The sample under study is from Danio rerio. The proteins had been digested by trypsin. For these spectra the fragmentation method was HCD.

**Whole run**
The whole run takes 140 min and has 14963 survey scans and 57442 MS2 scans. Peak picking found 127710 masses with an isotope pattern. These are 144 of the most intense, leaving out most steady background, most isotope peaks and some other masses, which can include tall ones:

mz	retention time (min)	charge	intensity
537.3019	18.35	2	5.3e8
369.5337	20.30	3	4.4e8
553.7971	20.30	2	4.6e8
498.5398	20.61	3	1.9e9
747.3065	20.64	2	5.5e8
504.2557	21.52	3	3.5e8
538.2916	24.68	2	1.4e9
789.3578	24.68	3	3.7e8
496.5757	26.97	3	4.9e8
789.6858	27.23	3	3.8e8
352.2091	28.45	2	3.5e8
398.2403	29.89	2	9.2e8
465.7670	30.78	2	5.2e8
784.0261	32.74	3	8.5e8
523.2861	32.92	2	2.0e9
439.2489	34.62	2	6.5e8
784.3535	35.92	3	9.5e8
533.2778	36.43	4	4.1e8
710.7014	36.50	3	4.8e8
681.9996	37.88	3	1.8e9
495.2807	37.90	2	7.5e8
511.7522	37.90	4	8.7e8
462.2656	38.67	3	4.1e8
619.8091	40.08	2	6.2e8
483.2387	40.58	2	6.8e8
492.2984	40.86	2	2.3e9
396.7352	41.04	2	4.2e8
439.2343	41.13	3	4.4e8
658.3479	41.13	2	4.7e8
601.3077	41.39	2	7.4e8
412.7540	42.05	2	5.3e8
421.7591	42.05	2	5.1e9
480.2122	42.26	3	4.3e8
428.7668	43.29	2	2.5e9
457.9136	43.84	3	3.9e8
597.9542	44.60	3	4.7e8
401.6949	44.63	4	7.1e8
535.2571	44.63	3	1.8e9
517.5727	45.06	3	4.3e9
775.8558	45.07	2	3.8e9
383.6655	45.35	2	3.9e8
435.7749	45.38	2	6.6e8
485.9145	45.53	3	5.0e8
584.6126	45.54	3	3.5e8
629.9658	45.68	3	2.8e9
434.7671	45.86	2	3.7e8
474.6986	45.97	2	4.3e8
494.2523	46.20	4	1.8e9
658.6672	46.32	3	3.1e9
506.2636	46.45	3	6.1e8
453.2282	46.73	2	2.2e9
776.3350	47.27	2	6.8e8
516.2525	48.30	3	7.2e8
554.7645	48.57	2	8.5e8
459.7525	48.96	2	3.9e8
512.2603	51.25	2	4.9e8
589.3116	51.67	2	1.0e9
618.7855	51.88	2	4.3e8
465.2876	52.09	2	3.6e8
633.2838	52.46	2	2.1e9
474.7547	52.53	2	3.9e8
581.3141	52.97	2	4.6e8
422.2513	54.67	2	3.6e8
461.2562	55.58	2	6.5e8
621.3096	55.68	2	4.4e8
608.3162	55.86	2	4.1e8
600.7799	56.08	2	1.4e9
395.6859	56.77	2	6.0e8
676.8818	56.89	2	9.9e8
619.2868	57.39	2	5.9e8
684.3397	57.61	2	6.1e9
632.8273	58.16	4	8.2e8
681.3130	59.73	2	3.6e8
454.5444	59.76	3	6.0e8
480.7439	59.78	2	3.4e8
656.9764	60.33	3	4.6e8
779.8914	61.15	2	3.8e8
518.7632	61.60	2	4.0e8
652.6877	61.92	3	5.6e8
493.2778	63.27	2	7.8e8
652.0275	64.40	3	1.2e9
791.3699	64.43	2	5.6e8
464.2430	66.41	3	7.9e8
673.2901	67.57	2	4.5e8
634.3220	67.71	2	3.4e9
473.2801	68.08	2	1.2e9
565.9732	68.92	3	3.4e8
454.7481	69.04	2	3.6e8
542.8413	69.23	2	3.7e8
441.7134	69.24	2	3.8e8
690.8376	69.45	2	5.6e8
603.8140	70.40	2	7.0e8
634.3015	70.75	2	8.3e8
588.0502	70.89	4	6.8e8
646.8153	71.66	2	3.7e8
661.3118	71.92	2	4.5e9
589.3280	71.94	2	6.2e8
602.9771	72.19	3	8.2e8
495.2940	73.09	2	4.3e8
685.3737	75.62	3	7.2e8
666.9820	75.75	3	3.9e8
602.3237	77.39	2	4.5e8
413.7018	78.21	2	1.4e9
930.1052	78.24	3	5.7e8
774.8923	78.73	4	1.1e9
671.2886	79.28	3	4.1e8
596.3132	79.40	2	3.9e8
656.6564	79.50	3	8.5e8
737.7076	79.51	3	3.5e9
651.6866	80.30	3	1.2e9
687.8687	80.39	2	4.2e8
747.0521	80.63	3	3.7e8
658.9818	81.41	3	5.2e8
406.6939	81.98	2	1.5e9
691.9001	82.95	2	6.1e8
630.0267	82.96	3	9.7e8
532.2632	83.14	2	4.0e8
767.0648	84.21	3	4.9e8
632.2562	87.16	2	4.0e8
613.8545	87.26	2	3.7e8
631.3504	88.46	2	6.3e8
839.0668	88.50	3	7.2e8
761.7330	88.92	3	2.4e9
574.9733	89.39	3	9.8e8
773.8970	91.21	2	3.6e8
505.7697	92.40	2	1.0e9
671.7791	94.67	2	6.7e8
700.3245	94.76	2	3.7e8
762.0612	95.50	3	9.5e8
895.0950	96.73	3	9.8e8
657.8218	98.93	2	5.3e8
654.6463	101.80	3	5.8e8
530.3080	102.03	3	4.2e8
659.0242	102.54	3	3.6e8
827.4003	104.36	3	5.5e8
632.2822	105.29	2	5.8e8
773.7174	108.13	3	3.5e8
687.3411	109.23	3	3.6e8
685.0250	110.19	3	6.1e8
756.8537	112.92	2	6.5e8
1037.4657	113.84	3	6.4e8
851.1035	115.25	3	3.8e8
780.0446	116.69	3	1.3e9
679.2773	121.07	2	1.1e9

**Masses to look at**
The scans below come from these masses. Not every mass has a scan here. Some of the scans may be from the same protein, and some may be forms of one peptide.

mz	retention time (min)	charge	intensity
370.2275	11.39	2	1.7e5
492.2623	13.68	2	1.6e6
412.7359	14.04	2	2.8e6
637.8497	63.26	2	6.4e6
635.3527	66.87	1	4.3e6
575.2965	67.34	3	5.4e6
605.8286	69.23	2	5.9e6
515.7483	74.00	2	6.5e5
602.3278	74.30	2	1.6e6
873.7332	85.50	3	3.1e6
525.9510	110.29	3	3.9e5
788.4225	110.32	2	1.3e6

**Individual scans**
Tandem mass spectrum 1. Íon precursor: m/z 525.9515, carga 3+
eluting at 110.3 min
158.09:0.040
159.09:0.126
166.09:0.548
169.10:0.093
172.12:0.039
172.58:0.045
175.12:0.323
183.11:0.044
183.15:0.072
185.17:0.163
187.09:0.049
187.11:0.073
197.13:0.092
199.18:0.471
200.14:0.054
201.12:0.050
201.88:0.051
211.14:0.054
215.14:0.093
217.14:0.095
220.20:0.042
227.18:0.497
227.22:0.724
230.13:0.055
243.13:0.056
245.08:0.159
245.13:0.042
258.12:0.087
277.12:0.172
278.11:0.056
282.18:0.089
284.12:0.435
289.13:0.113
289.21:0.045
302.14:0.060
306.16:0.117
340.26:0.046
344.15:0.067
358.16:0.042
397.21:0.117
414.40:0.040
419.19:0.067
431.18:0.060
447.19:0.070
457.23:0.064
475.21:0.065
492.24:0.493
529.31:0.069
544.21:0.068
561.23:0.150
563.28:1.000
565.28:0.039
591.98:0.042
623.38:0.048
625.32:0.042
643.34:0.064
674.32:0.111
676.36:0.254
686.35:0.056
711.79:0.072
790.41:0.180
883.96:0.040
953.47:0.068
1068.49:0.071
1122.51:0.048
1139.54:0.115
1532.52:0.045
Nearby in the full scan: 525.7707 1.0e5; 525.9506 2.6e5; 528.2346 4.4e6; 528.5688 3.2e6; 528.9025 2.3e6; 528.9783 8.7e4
Fragment assignments: 563.28 [y(4)], 227.18 [b(2)], 492.24 [y(3)], 199.18 [a(2)], 284.12 [int PAD], 175.12 [y(1)], 676.36 [y(5)], 790.41 [y(6)], 561.23 [int PADYN], 159.09 [imm W], 397.21 [int LPAD], 306.16 [y(2)], 1139.54 [y(9)], 289.13 [y(2)-17], 674.32 [int PADYNI], 169.10 [int PA], 282.18 [int LPA], 258.12 [int AW], 183.15 [int LP-28], 1068.49 [y(8)], 447.19 [int PADY], 953.47 [y(7)], 475.21 [y(3)-17], 278.11 [int YN], 230.13 [int AW-28], 211.14 [int LP], 1122.51 [y(9)-17], 623.38 [b(6)], 340.26 [b(3)], 158.09 [y(1)-17]
Candidate peptides:
- LLLPADYNIAWMR 0.99
From: 1-phosphatidylinositol phosphodiesterase-like isoform X1 (si:dkey-152b24.6, E7F6Q4)

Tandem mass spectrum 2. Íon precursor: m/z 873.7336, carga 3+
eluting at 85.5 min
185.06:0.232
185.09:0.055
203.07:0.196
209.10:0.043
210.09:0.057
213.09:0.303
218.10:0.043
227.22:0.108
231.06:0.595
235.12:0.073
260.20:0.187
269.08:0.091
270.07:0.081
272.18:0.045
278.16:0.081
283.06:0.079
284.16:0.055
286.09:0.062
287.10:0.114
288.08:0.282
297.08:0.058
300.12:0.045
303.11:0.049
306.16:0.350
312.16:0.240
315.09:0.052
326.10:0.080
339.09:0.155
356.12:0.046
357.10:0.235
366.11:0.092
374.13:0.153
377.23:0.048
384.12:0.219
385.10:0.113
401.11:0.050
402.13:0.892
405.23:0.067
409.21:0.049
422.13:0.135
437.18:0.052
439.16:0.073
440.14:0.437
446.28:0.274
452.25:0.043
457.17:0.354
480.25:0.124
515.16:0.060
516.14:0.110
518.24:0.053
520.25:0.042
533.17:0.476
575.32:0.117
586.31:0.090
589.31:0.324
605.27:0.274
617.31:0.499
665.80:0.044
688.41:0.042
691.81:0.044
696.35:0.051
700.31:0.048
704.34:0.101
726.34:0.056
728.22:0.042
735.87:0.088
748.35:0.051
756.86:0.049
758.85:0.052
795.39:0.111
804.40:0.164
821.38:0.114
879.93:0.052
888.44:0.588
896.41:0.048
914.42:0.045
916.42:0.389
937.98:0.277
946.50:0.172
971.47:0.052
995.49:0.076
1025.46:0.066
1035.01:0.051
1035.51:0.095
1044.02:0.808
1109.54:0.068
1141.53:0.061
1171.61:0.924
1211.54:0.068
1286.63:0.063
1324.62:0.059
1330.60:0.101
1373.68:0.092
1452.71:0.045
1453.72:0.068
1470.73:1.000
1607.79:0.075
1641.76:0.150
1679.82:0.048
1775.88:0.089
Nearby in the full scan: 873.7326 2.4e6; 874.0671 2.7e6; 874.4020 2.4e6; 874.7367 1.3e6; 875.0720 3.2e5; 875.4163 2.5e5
Fragment assignments: 1470.73 [y(13)], 1171.61 [y(10)], 402.13 [b(4)], 1044.02 [y(19)^2], 231.06 [b(2)], 888.44 [y(16)^2], 617.31 [int PDVPAH], 533.17 [b(5)], 306.16 [int PAH], 213.09 [int PD], 288.08 [b(3)], 937.98 [y(17)^2], 446.28 [y(3)], 605.27 [int PAHPSD], 312.16 [int PDV], 384.12 [b(4)-18], 203.07 [a(2)], 260.20 [y(2)], 946.50 [y(8)], 804.40 [y(14)^2], 374.13 [a(4)], 480.25 [int PDVPA], 575.32 [y(4)], 287.10 [int DGN], 385.10 [b(4)-17], 795.39 [y(14)-18^2], 516.14 [b(5)-17], 1035.51 [y(19)-17^2], 1373.68 [y(12)], 586.31 [y(10)^2], 1775.88 [y(16)], 735.87 [y(13)^2], 270.07 [b(3)-18], 995.49 [y(18)^2], 1607.79 [y(14)], 235.12 [int HP], 1109.54 [y(20)^2], 1453.72 [y(13)-18 isotope], 405.23 [int VPAH], 1286.63 [y(11)], 515.16 [b(5)-18], 185.09 [int PS], 437.18 [int HPSD], 879.93 [y(16)-17^2], 1035.01 [y(19)-18^2], 303.11 [int GNM], 409.21 [int PDVP], 300.12 [int PSD], 1452.71 [y(13)-18], 209.10 [int AH], 688.41 [y(5)], 728.22 [b(7)-17]
Candidate peptides:
- DDGNMPDVPAHPSDPQGSNLEWLK 0.99
From: NADH dehydrogenase [ubiquinone] 1 alpha subcomplex subunit 3 (ndufa3, A0A8M1N1B6)

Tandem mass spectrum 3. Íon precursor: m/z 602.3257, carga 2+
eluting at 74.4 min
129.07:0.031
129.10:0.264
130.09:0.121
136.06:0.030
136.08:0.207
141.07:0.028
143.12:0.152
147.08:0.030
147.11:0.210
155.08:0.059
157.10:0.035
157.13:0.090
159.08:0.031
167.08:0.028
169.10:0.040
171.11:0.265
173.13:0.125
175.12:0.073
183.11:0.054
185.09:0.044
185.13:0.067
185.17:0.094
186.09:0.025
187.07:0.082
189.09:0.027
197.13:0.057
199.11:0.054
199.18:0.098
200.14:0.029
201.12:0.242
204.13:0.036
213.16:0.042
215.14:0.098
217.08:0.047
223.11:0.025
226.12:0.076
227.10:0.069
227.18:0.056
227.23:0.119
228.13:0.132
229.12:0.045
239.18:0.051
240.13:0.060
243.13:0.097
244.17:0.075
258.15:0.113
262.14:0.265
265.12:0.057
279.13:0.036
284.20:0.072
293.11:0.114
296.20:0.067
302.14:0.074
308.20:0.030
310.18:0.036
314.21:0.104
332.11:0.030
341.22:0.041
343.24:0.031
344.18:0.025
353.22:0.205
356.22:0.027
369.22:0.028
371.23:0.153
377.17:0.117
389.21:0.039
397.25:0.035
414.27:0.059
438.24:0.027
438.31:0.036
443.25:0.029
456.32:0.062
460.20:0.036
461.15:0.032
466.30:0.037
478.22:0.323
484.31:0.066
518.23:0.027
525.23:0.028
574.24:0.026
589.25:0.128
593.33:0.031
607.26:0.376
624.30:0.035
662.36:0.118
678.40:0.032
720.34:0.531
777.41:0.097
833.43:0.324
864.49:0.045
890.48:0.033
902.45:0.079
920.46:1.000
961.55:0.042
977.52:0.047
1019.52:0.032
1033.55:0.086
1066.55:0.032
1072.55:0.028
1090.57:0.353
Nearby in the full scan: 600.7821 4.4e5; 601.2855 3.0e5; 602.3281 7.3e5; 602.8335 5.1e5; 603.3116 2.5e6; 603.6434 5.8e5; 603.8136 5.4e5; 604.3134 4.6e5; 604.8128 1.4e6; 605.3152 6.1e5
Fragment assignments: 920.46 [y(8)], 720.34 [y(6)], 607.26 [y(5)], 1090.57 [y(10)], 833.43 [y(7)], 478.22 [y(4)], 171.11 [b(2)], 262.14 [y(2)], 129.10 [y(1)-18], 201.12 [int IS], 147.11 [y(1)], 353.22 [b(4)-18], 371.23 [b(4)], 143.12 [a(2)], 589.25 [y(5)-18], 173.13 [int IS-28], 130.09 [y(1)-17], 377.17 [y(3)], 258.15 [int GIS], 314.21 [int ISL], 199.18 [int LI-28], 215.14 [int IE-28], 243.13 [int IE], 1033.55 [y(9)], 902.45 [y(8)-18], 284.20 [b(3)], 296.20 [int ISL-18], 484.31 [b(5)], 456.32 [a(5)], 240.13 [int GIS-18], 227.18 [int LI], 183.11 [int IS-18], 217.08 [int TD], 466.30 [b(5)-18], 460.20 [y(4)-18], 461.15 [int ETDD], 593.33 [p-18^2], 343.24 [a(4)], 332.11 [int TDD], 443.25 [int SLIE], 1072.55 [y(10)-18], 189.09 [int TD-28], 356.22 [int LIE], 344.18 [int IET]
Candidate peptides:
- LGISLIETDDK 0.99
From: 1-phosphatidylinositol phosphodiesterase-like isoform X1 (si:dkey-152b24.6, E7F6Q4)

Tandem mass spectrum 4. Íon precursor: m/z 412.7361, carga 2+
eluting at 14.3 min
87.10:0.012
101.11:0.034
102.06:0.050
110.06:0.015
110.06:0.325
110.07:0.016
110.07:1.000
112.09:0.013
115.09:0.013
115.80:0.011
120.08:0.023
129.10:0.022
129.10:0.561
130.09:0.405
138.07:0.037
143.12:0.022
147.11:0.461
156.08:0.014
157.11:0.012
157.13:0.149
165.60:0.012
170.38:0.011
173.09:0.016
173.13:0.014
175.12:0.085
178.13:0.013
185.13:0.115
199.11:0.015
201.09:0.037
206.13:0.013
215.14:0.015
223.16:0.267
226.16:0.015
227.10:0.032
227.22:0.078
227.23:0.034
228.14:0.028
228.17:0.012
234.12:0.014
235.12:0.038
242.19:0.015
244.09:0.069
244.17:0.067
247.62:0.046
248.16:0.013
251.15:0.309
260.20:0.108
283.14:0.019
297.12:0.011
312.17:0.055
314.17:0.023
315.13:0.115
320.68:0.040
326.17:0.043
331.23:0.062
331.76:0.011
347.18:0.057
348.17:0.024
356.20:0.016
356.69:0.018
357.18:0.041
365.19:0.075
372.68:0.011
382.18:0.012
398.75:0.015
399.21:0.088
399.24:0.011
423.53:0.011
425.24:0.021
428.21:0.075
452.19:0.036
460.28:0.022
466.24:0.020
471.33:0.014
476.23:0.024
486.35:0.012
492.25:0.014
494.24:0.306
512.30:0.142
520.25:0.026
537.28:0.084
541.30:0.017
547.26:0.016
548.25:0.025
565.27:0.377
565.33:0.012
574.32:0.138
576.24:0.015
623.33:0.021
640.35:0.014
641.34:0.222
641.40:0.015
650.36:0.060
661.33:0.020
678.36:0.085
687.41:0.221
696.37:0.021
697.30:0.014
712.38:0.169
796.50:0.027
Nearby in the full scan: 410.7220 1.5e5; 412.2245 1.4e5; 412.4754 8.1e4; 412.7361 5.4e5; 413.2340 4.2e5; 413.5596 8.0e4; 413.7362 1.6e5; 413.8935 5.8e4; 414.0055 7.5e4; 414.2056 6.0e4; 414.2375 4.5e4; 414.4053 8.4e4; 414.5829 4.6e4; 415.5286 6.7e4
Fragment assignments: 110.07 [imm H], 129.10 [y(1)-18], 147.11 [y(1)], 130.09 [y(1)-17], 565.27 [b(5)], 251.15 [b(2)], 494.24 [b(4)], 223.16 [a(2)], 687.41 [y(6)], 157.13 [int AL-28], 574.32 [y(5)], 315.13 [int NEA], 185.13 [int AL], 260.20 [y(2)], 678.36 [b(6)], 537.28 [a(5)], 428.21 [int LNEA], 365.19 [b(3)], 244.09 [int NE], 331.23 [y(3)], 650.36 [a(6)], 347.18 [b(3)-18], 102.06 [imm E], 247.62 [b(4)^2], 357.18 [int LNE], 201.09 [int EA], 101.11 [imm K], 228.14 [int LN], 548.25 [b(5)-17], 476.23 [b(4)-18], 348.17 [b(3)-17], 314.17 [int EAL], 460.28 [y(4)], 466.24 [a(4)], 661.33 [b(6)-17], 283.14 [b(5)^2], 547.26 [b(5)-18], 173.09 [int EA-28], 242.19 [y(2)-18], 297.12 [int NEA-18]
Candidate peptides:
- HLNEALK 0.99
From: 1-phosphatidylinositol phosphodiesterase-like isoform X1 (si:dkey-152b24.6, E7F6Q4)

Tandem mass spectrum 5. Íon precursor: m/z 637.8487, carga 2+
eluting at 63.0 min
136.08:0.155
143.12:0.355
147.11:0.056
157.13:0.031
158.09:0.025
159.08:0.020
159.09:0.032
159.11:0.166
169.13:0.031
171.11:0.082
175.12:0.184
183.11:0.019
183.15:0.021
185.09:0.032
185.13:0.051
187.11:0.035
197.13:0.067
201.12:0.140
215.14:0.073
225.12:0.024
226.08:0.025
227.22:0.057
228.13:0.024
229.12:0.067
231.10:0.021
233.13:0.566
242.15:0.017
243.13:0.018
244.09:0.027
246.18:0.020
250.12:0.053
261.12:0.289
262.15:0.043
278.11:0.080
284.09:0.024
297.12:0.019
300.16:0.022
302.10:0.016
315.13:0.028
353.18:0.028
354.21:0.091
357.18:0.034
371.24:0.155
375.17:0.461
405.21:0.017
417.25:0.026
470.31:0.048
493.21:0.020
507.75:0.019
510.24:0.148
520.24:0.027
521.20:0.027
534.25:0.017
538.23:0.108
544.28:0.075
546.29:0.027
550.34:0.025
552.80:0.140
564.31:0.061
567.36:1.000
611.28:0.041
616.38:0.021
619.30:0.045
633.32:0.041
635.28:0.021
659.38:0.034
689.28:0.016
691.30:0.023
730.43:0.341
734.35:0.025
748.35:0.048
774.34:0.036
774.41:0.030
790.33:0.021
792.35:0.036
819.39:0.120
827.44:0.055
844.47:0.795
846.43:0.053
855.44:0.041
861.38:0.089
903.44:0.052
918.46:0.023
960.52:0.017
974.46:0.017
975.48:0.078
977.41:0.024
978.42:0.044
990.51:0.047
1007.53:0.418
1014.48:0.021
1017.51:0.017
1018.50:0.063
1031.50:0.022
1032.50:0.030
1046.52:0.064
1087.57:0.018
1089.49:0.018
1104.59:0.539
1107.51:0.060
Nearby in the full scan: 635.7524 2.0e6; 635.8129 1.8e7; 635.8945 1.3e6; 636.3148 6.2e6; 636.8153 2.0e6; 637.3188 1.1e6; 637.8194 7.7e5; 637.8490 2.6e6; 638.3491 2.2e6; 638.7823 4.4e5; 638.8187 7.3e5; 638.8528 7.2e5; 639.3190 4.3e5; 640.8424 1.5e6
Fragment assignments: 567.36 [y(5)], 844.47 [y(7)], 233.13 [int PY-28], 1104.59 [y(9)], 375.17 [int PYN], 1007.53 [y(8)], 143.12 [a(2)], 730.43 [y(6)], 261.12 [int PY], 175.12 [y(1)], 371.24 [y(3)], 136.08 [imm Y], 552.80 [y(9)^2], 538.23 [int PYNY], 354.21 [y(3)-17], 171.11 [b(2)], 278.11 [int YN], 544.28 [y(9)-17^2], 197.13 [int VP], 827.44 [y(7)-17], 250.12 [int YN-28], 470.31 [y(4)], 990.51 [y(8)-17], 169.13 [int VP-28], 550.34 [y(5)-17], 734.35 [int PYNYPV], 158.09 [y(1)-17], 635.28 [int PYNYP]
Candidate peptides:
- AVPYNYPVPVR 0.99
From: NADH dehydrogenase [ubiquinone] 1 alpha subcomplex subunit 3 (ndufa3, A0A8M1N1B6)

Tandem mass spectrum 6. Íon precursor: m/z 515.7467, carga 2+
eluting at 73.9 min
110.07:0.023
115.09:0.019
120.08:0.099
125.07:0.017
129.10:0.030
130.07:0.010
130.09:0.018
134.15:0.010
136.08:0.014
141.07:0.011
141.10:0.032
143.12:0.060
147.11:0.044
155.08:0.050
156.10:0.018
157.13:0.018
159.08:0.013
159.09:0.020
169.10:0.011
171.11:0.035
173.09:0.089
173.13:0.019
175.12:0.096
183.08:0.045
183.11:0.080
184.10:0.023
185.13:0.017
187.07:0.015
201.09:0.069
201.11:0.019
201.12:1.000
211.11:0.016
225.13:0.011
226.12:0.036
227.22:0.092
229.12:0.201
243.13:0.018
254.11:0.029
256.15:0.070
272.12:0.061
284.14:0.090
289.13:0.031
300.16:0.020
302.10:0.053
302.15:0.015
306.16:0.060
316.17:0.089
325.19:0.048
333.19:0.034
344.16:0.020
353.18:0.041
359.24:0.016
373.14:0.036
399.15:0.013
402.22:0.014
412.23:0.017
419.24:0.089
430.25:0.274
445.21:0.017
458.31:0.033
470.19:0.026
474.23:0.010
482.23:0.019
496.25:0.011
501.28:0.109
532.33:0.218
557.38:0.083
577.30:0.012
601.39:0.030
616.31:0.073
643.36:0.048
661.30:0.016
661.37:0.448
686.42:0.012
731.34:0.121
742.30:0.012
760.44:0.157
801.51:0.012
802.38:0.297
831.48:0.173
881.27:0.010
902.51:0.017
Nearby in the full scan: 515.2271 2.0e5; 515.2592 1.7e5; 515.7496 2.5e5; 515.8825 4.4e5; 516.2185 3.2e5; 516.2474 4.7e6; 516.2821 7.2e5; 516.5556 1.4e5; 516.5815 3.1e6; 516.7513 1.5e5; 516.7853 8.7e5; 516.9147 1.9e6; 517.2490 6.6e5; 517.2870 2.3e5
Fragment assignments: 201.12 [a(2)], 802.38 [y(7)], 430.25 [y(3)], 229.12 [b(2)], 731.34 [y(6)], 501.28 [y(4)], 284.14 [int PW], 316.17 [y(2)-17], 616.31 [y(5)], 256.15 [int PW-28], 302.10 [int ADD], 147.11 [y(1)], 373.14 [int ADDA], 333.19 [y(2)], 141.10 [int AP-28], 129.10 [y(1)-18], 159.09 [imm W], 300.16 [b(3)], 130.09 [y(1)-17], 157.13 [int LA-28], 412.23 [y(3)-18], 185.13 [int LA], 211.11 [b(2)-18], 187.07 [int AD], 159.08 [int AD-28], 399.15 [int DDAP], 169.10 [int AP]
Candidate peptides:
- DLADDAPWK 0.99
From: Filamin-B isoform X1 (flnba, A0AC58GU10)

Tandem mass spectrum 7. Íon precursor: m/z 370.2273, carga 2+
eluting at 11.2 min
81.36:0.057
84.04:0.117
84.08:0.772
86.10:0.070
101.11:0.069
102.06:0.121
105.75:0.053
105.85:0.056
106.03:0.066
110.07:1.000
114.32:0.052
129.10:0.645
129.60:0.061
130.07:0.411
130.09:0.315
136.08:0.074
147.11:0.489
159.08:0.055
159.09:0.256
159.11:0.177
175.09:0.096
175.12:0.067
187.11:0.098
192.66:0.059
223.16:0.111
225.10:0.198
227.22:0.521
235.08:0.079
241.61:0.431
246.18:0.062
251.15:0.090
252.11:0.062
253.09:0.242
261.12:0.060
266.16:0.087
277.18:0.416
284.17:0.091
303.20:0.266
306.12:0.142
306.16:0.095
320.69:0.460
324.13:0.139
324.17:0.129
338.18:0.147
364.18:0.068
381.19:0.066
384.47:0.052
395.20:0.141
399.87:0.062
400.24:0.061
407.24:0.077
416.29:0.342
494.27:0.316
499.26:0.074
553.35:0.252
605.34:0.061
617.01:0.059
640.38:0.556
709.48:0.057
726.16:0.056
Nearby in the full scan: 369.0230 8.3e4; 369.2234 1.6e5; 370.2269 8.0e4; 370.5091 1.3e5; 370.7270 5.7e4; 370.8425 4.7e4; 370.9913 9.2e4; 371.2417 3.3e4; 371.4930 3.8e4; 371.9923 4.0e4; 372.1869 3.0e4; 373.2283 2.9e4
Fragment assignments: 110.07 [imm H], 84.08 [imm K-17], 129.10 [y(1)-18], 640.38 [y(6)], 147.11 [y(1)], 320.69 [y(6)^2], 277.18 [y(5)^2], 416.29 [y(4)], 494.27 [b(5)], 130.09 [y(1)-17], 303.20 [y(3)], 553.35 [y(5)], 225.10 [int SH], 159.11 [a(2)], 338.18 [int SHI], 395.20 [int SHIG], 324.17 [b(3)], 223.16 [int HI-28], 187.11 [b(2)], 306.16 [b(3)-18], 251.15 [int HI], 407.24 [int HIGV], 86.10 [imm L/I], 101.11 [imm K], 246.18 [y(2)]
Candidate peptides:
- VSHIGVK 0.99
From: 1-phosphatidylinositol phosphodiesterase-like isoform X1 (si:dkey-152b24.6, E7F6Q4)

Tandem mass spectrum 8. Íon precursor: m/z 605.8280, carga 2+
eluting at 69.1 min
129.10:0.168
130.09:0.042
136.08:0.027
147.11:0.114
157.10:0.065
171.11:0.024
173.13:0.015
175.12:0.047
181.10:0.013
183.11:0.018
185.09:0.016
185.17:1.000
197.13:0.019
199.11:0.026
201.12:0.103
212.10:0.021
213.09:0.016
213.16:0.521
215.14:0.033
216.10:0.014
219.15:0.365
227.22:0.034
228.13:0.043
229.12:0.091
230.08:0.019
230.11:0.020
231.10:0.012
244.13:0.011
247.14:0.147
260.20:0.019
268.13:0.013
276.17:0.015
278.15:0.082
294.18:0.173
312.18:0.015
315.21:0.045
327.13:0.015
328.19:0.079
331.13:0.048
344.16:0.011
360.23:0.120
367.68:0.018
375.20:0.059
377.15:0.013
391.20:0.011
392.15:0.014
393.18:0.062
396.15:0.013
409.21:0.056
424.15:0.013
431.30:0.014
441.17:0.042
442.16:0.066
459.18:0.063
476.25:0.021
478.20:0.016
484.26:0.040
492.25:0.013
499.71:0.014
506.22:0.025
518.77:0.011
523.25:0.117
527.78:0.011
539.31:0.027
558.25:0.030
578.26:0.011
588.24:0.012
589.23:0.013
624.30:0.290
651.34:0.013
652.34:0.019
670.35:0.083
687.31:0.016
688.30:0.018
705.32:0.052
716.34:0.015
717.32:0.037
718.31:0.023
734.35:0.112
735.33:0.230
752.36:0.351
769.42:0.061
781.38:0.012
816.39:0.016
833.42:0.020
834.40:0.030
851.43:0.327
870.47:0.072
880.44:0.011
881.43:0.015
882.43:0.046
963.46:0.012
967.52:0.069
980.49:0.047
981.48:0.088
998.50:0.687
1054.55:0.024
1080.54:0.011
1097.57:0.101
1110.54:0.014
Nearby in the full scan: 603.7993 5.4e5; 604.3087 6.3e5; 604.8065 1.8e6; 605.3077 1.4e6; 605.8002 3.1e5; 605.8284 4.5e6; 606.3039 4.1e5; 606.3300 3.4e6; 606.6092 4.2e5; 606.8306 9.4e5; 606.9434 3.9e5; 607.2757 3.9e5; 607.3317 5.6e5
Fragment assignments: 185.17 [a(2)], 998.50 [y(8)], 213.16 [b(2)], 219.15 [int VF-28], 752.36 [y(6)], 851.43 [y(7)], 624.30 [y(5)], 735.33 [y(6)-17], 294.18 [y(2)], 129.10 [y(1)-18], 247.14 [int VF], 360.23 [b(3)], 523.25 [y(4)], 147.11 [y(1)], 734.35 [y(6)-18], 1097.57 [y(9)], 459.18 [int QTND], 375.20 [int FVQ], 409.21 [y(3)], 331.13 [int TND], 980.49 [y(8)-18], 228.13 [int VQ], 130.09 [y(1)-17], 834.40 [y(7)-17], 506.22 [y(4)-17], 212.10 [int QT-18], 476.25 [int FVQT], 833.42 [y(7)-18], 230.11 [int QT], 230.08 [int ND], 367.68 [y(6)-18^2], 478.20 [int TNDF], 276.17 [y(2)-18], 216.10 [int TN], 377.15 [int NDF], 344.16 [int QTN], 1080.54 [y(9)-17], 391.20 [y(3)-18]
Candidate peptides:
- IVFVQTNDFK 0.99
From: 1-phosphatidylinositol phosphodiesterase-like isoform X1 (si:dkey-152b24.6, E7F6Q4)

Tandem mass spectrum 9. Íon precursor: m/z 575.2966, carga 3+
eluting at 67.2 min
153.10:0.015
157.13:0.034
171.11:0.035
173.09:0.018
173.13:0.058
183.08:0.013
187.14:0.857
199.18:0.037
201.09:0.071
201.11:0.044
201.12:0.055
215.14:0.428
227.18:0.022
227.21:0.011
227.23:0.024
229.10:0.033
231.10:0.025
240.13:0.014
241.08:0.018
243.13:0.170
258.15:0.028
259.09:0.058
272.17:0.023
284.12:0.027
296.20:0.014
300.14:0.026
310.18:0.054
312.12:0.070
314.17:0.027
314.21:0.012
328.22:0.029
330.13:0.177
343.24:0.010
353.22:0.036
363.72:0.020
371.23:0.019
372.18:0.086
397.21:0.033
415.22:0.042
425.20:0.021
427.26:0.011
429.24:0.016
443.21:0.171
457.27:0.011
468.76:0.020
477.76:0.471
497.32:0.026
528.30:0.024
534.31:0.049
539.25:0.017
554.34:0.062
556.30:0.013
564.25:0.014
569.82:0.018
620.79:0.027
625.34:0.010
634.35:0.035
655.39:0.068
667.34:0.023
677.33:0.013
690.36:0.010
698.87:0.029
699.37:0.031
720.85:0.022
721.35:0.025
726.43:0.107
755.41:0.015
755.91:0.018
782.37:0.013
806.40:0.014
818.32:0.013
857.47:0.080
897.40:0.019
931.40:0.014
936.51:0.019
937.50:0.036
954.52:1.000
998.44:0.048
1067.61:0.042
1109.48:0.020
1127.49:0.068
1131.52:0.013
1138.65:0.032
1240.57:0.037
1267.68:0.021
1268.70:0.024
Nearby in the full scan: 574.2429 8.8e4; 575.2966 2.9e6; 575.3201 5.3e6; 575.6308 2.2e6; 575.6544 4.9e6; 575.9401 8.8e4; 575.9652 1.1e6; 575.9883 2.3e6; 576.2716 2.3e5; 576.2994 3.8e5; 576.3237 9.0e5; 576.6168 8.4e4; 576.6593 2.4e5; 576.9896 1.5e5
Compared with scan 3, this peptide measures about 520.23 Da heavier. Shared peaks include that scan's b(2) and b(4). Shifted by that mass: that scan's y(1) to 667.34 (y(5) here), y(2) to 782.37 (y(6) here), y(3) to 897.40 (y(7) here), y(4) to 998.44 (y(8) here), y(5) to 1127.49 (y(9) here).
Fragment assignments: 1127.49 [y(9)], 310.18 [y(2)], 998.44 [y(8)], 1240.57 [y(10)], 353.22 [b(4)-18], 171.11 [b(2)], 620.79 [y(10)^2], 721.35 [y(12)^2 isotope], 667.34 [y(5)], 720.85 [y(12)^2], 425.20 [y(3)], 1109.48 [y(9)-18], 897.40 [y(7)], 371.23 [b(4)], 539.25 [y(4)], 153.10 [b(2)-18], 564.25 [y(9)^2], 782.37 [y(6)], 677.33 [y(11)^2], 343.24 [a(4)]
Candidate peptides:
- LGISLIETDDKNDYK 0.90
From: 1-phosphatidylinositol phosphodiesterase-like isoform X1 (si:dkey-152b24.6, E7F6Q4)
Probable second peptide in the scan: TIIEEAIPMATGPKPR [z=3] - 215.14 [b(2)], 272.17 [y(2)], 328.22 [b(3)], 457.27 [b(4)], 497.32 [y(4)], 554.34 [y(5)], 655.39 [y(6)], 726.43 [y(7)], 857.47 [y(8)], 954.52 [y(9)], 1067.61 [y(10)], 1138.65 [y(11)], 1267.68 [y(12)]

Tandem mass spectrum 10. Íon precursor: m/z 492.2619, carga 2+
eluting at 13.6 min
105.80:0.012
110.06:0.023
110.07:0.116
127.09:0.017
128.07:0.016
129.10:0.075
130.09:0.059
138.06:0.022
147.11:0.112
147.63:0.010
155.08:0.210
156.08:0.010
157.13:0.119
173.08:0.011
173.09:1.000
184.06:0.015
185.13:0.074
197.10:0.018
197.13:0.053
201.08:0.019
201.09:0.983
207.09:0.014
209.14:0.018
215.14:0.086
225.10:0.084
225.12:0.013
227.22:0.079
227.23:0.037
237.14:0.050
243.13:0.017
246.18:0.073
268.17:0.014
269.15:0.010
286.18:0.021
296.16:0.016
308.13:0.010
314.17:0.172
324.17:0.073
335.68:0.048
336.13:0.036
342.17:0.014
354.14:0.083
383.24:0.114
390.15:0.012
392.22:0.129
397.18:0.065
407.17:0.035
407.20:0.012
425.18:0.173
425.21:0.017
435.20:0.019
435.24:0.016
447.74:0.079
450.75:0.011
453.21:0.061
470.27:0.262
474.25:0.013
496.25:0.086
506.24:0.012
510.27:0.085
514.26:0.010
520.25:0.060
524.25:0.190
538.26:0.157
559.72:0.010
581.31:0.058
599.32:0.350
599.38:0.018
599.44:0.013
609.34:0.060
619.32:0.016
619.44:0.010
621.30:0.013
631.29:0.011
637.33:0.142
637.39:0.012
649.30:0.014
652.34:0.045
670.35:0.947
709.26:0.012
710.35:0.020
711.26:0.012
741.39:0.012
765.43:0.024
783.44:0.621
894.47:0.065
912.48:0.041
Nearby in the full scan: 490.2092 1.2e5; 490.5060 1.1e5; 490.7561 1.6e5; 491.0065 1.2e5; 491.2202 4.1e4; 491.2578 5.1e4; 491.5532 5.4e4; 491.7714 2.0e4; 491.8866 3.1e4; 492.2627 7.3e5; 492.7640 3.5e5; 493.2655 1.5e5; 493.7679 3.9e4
Fragment assignments: 173.09 [a(2)], 201.09 [b(2)], 670.35 [y(6)], 783.44 [y(7)], 599.32 [y(5)], 470.27 [y(4)], 425.18 [int AESH], 314.17 [b(3)], 392.22 [y(7)^2], 157.13 [int LA-28], 110.07 [imm H], 383.24 [y(3)], 147.11 [y(1)], 215.14 [int EL-28], 225.10 [int SH], 354.14 [int ESH], 447.74 [y(8)-18^2], 129.10 [y(1)-18], 185.13 [int LA], 324.17 [int SHV], 246.18 [y(2)], 894.47 [y(8)-18], 453.21 [int ESHV], 130.09 [y(1)-17], 581.31 [y(5)-18], 237.14 [int HV], 335.68 [y(6)^2], 652.34 [y(6)-18], 912.48 [y(8)], 336.13 [int ESH-18], 765.43 [y(7)-18], 286.18 [a(3)], 197.10 [int SH-28], 209.14 [int HV-28], 243.13 [int EL], 296.16 [b(3)-18], 207.09 [int SH-18], 225.12 [int EL-18]
Candidate peptides:
- AELAESHVK 0.99
From: Tropomyosin 3 (tpm3, A0A2R8Q650)

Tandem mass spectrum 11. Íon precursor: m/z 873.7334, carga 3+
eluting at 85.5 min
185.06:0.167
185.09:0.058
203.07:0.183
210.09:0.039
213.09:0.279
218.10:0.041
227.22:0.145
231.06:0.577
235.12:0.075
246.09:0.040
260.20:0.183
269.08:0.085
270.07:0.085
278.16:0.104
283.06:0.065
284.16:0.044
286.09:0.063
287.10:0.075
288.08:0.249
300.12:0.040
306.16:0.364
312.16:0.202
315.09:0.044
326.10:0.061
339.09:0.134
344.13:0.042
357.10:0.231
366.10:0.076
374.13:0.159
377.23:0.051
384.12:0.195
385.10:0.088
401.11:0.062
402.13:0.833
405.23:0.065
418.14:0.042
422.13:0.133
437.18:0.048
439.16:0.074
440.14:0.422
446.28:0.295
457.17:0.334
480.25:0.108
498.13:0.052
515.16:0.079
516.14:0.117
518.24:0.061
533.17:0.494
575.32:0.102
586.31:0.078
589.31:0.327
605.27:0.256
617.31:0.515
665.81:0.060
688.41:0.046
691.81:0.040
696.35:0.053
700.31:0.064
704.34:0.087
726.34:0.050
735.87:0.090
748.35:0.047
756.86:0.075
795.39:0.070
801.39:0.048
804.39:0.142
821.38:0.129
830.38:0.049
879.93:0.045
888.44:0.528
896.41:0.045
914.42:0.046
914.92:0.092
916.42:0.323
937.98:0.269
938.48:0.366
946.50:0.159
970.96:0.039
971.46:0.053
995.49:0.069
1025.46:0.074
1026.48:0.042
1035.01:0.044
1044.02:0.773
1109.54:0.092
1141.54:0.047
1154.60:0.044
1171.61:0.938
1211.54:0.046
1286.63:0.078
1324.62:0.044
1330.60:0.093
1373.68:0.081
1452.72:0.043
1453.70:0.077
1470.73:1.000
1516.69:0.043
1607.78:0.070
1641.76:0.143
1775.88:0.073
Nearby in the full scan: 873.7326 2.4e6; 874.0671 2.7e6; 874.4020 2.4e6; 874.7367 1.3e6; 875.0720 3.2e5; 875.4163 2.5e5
Same precursor as scan 2 and at about the same time. Recurring here: that scan's y(14), y(14)^2, y(16), y(16)^2, y(17)^2, y(18)^2, y(19)^2 and y(20)^2.
Fragment assignments: 1470.73 [y(13)], 1171.61 [y(10)], 402.13 [b(4)], 1044.02 [y(19)^2], 231.06 [b(2)], 888.44 [y(16)^2], 617.31 [int PDVPAH], 533.17 [b(5)], 938.48 [y(17)^2 isotope], 306.16 [int PAH], 446.28 [y(3)], 213.09 [int PD], 937.98 [y(17)^2], 605.27 [int PAHPSD], 288.08 [b(3)], 312.16 [int PDV], 384.12 [b(4)-18], 203.07 [a(2)], 260.20 [y(2)], 374.13 [a(4)], 946.50 [y(8)], 804.39 [y(14)^2], 516.14 [b(5)-17], 480.25 [int PDVPA], 575.32 [y(4)], 1109.54 [y(20)^2], 735.87 [y(13)^2], 385.10 [b(4)-17], 270.07 [b(3)-18], 1373.68 [y(12)], 515.16 [b(5)-18], 586.31 [y(10)^2], 1286.63 [y(11)], 1453.70 [y(13)-17], 287.10 [int DGN], 235.12 [int HP], 1775.88 [y(16)], 795.39 [y(14)-18^2], 1607.78 [y(14)], 995.49 [y(18)^2], 405.23 [int VPAH], 185.09 [int PS], 437.18 [int HPSD], 688.41 [y(5)], 879.93 [y(16)-17^2], 1154.60 [y(10)-17], 1035.01 [y(19)-18^2], 1452.72 [y(13)-18], 418.14 [int DGNM], 344.13 [int MPD], 218.10 [int NM-28], 300.12 [int PSD], 246.09 [int NM]
Candidate peptides:
- DDGNMPDVPAHPSDPQGSNLEWLK 0.99
From: NADH dehydrogenase [ubiquinone] 1 alpha subcomplex subunit 3 (ndufa3, A0A8M1N1B6)

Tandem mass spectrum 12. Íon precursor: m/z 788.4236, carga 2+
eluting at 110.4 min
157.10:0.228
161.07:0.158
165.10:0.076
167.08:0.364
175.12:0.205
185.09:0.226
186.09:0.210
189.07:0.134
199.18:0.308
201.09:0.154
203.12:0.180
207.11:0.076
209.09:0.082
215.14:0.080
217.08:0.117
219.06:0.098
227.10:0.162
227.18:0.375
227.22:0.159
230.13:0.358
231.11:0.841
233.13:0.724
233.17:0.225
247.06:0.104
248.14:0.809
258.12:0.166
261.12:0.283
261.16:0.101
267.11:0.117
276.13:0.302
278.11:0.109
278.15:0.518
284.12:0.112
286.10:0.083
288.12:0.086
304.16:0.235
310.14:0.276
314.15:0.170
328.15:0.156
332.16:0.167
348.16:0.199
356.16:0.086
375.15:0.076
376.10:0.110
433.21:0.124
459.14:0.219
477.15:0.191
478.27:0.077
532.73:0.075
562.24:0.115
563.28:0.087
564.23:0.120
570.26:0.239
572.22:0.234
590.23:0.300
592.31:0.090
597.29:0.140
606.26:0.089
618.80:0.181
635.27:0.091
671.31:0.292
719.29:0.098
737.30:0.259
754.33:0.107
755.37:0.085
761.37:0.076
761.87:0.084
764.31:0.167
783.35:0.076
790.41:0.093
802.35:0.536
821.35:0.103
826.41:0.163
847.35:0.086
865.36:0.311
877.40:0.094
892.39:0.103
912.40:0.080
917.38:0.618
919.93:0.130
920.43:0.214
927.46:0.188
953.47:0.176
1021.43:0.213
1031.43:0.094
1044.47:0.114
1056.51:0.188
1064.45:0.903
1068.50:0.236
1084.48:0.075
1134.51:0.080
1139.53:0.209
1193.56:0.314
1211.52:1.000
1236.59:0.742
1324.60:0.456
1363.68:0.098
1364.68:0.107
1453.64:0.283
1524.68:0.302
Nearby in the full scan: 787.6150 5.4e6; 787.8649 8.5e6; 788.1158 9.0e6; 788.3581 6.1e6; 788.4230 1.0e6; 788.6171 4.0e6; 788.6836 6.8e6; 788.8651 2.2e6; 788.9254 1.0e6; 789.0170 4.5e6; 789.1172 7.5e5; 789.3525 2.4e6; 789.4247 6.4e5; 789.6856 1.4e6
The same neutral mass as scan 1, at another charge and at about the same time. The peaks in common include that scan's b(2), y(1), y(6), y(7), y(8) and y(9).
Fragment assignments: 1236.59 [y(10)], 227.18 [b(2)], 199.18 [a(2)], 1068.50 [y(8)], 1139.53 [y(9)], 175.12 [y(1)], 618.80 [y(10)^2], 953.47 [y(7)], 790.41 [y(6)]
Candidate peptides:
- LLLPADYNIAWMR 0.90
From: 1-phosphatidylinositol phosphodiesterase-like isoform X1 (si:dkey-152b24.6, E7F6Q4)

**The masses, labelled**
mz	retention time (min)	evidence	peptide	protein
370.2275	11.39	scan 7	VSHIGVK	si:dkey-152b24.6
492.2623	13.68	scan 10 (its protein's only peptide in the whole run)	AELAESHVK	tpm3 (rests on one peptide)
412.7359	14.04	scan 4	HLNEALK	si:dkey-152b24.6
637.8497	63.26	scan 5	AVPYNYPVPVR	ndufa3
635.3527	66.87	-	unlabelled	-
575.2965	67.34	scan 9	LGISLIETDDKNDYK	si:dkey-152b24.6
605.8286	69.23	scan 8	IVFVQTNDFK	si:dkey-152b24.6
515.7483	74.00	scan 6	DLADDAPWK	flnba
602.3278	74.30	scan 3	LGISLIETDDK	si:dkey-152b24.6
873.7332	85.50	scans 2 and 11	DDGNMPDVPAHPSDPQGSNLEWLK	ndufa3
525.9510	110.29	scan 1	LLLPADYNIAWMR	si:dkey-152b24.6
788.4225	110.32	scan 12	LLLPADYNIAWMR	si:dkey-152b24.6

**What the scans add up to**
- Scans 1, 3, 4, 7, 8, 9 and 12: 6 peptides of 1-phosphatidylinositol phosphodiesterase-like isoform X1 (si:dkey-152b24.6, E7F6Q4). These scans cover residues 31-43, 172-203 and 210-216 of its 290 residues.
- Scans 2, 5 and 11: 2 peptides of NADH dehydrogenase [ubiquinone] 1 alpha subcomplex subunit 3 (ndufa3, A0A8M1N1B6). These scans cover residues 47-81 of its 83 residues.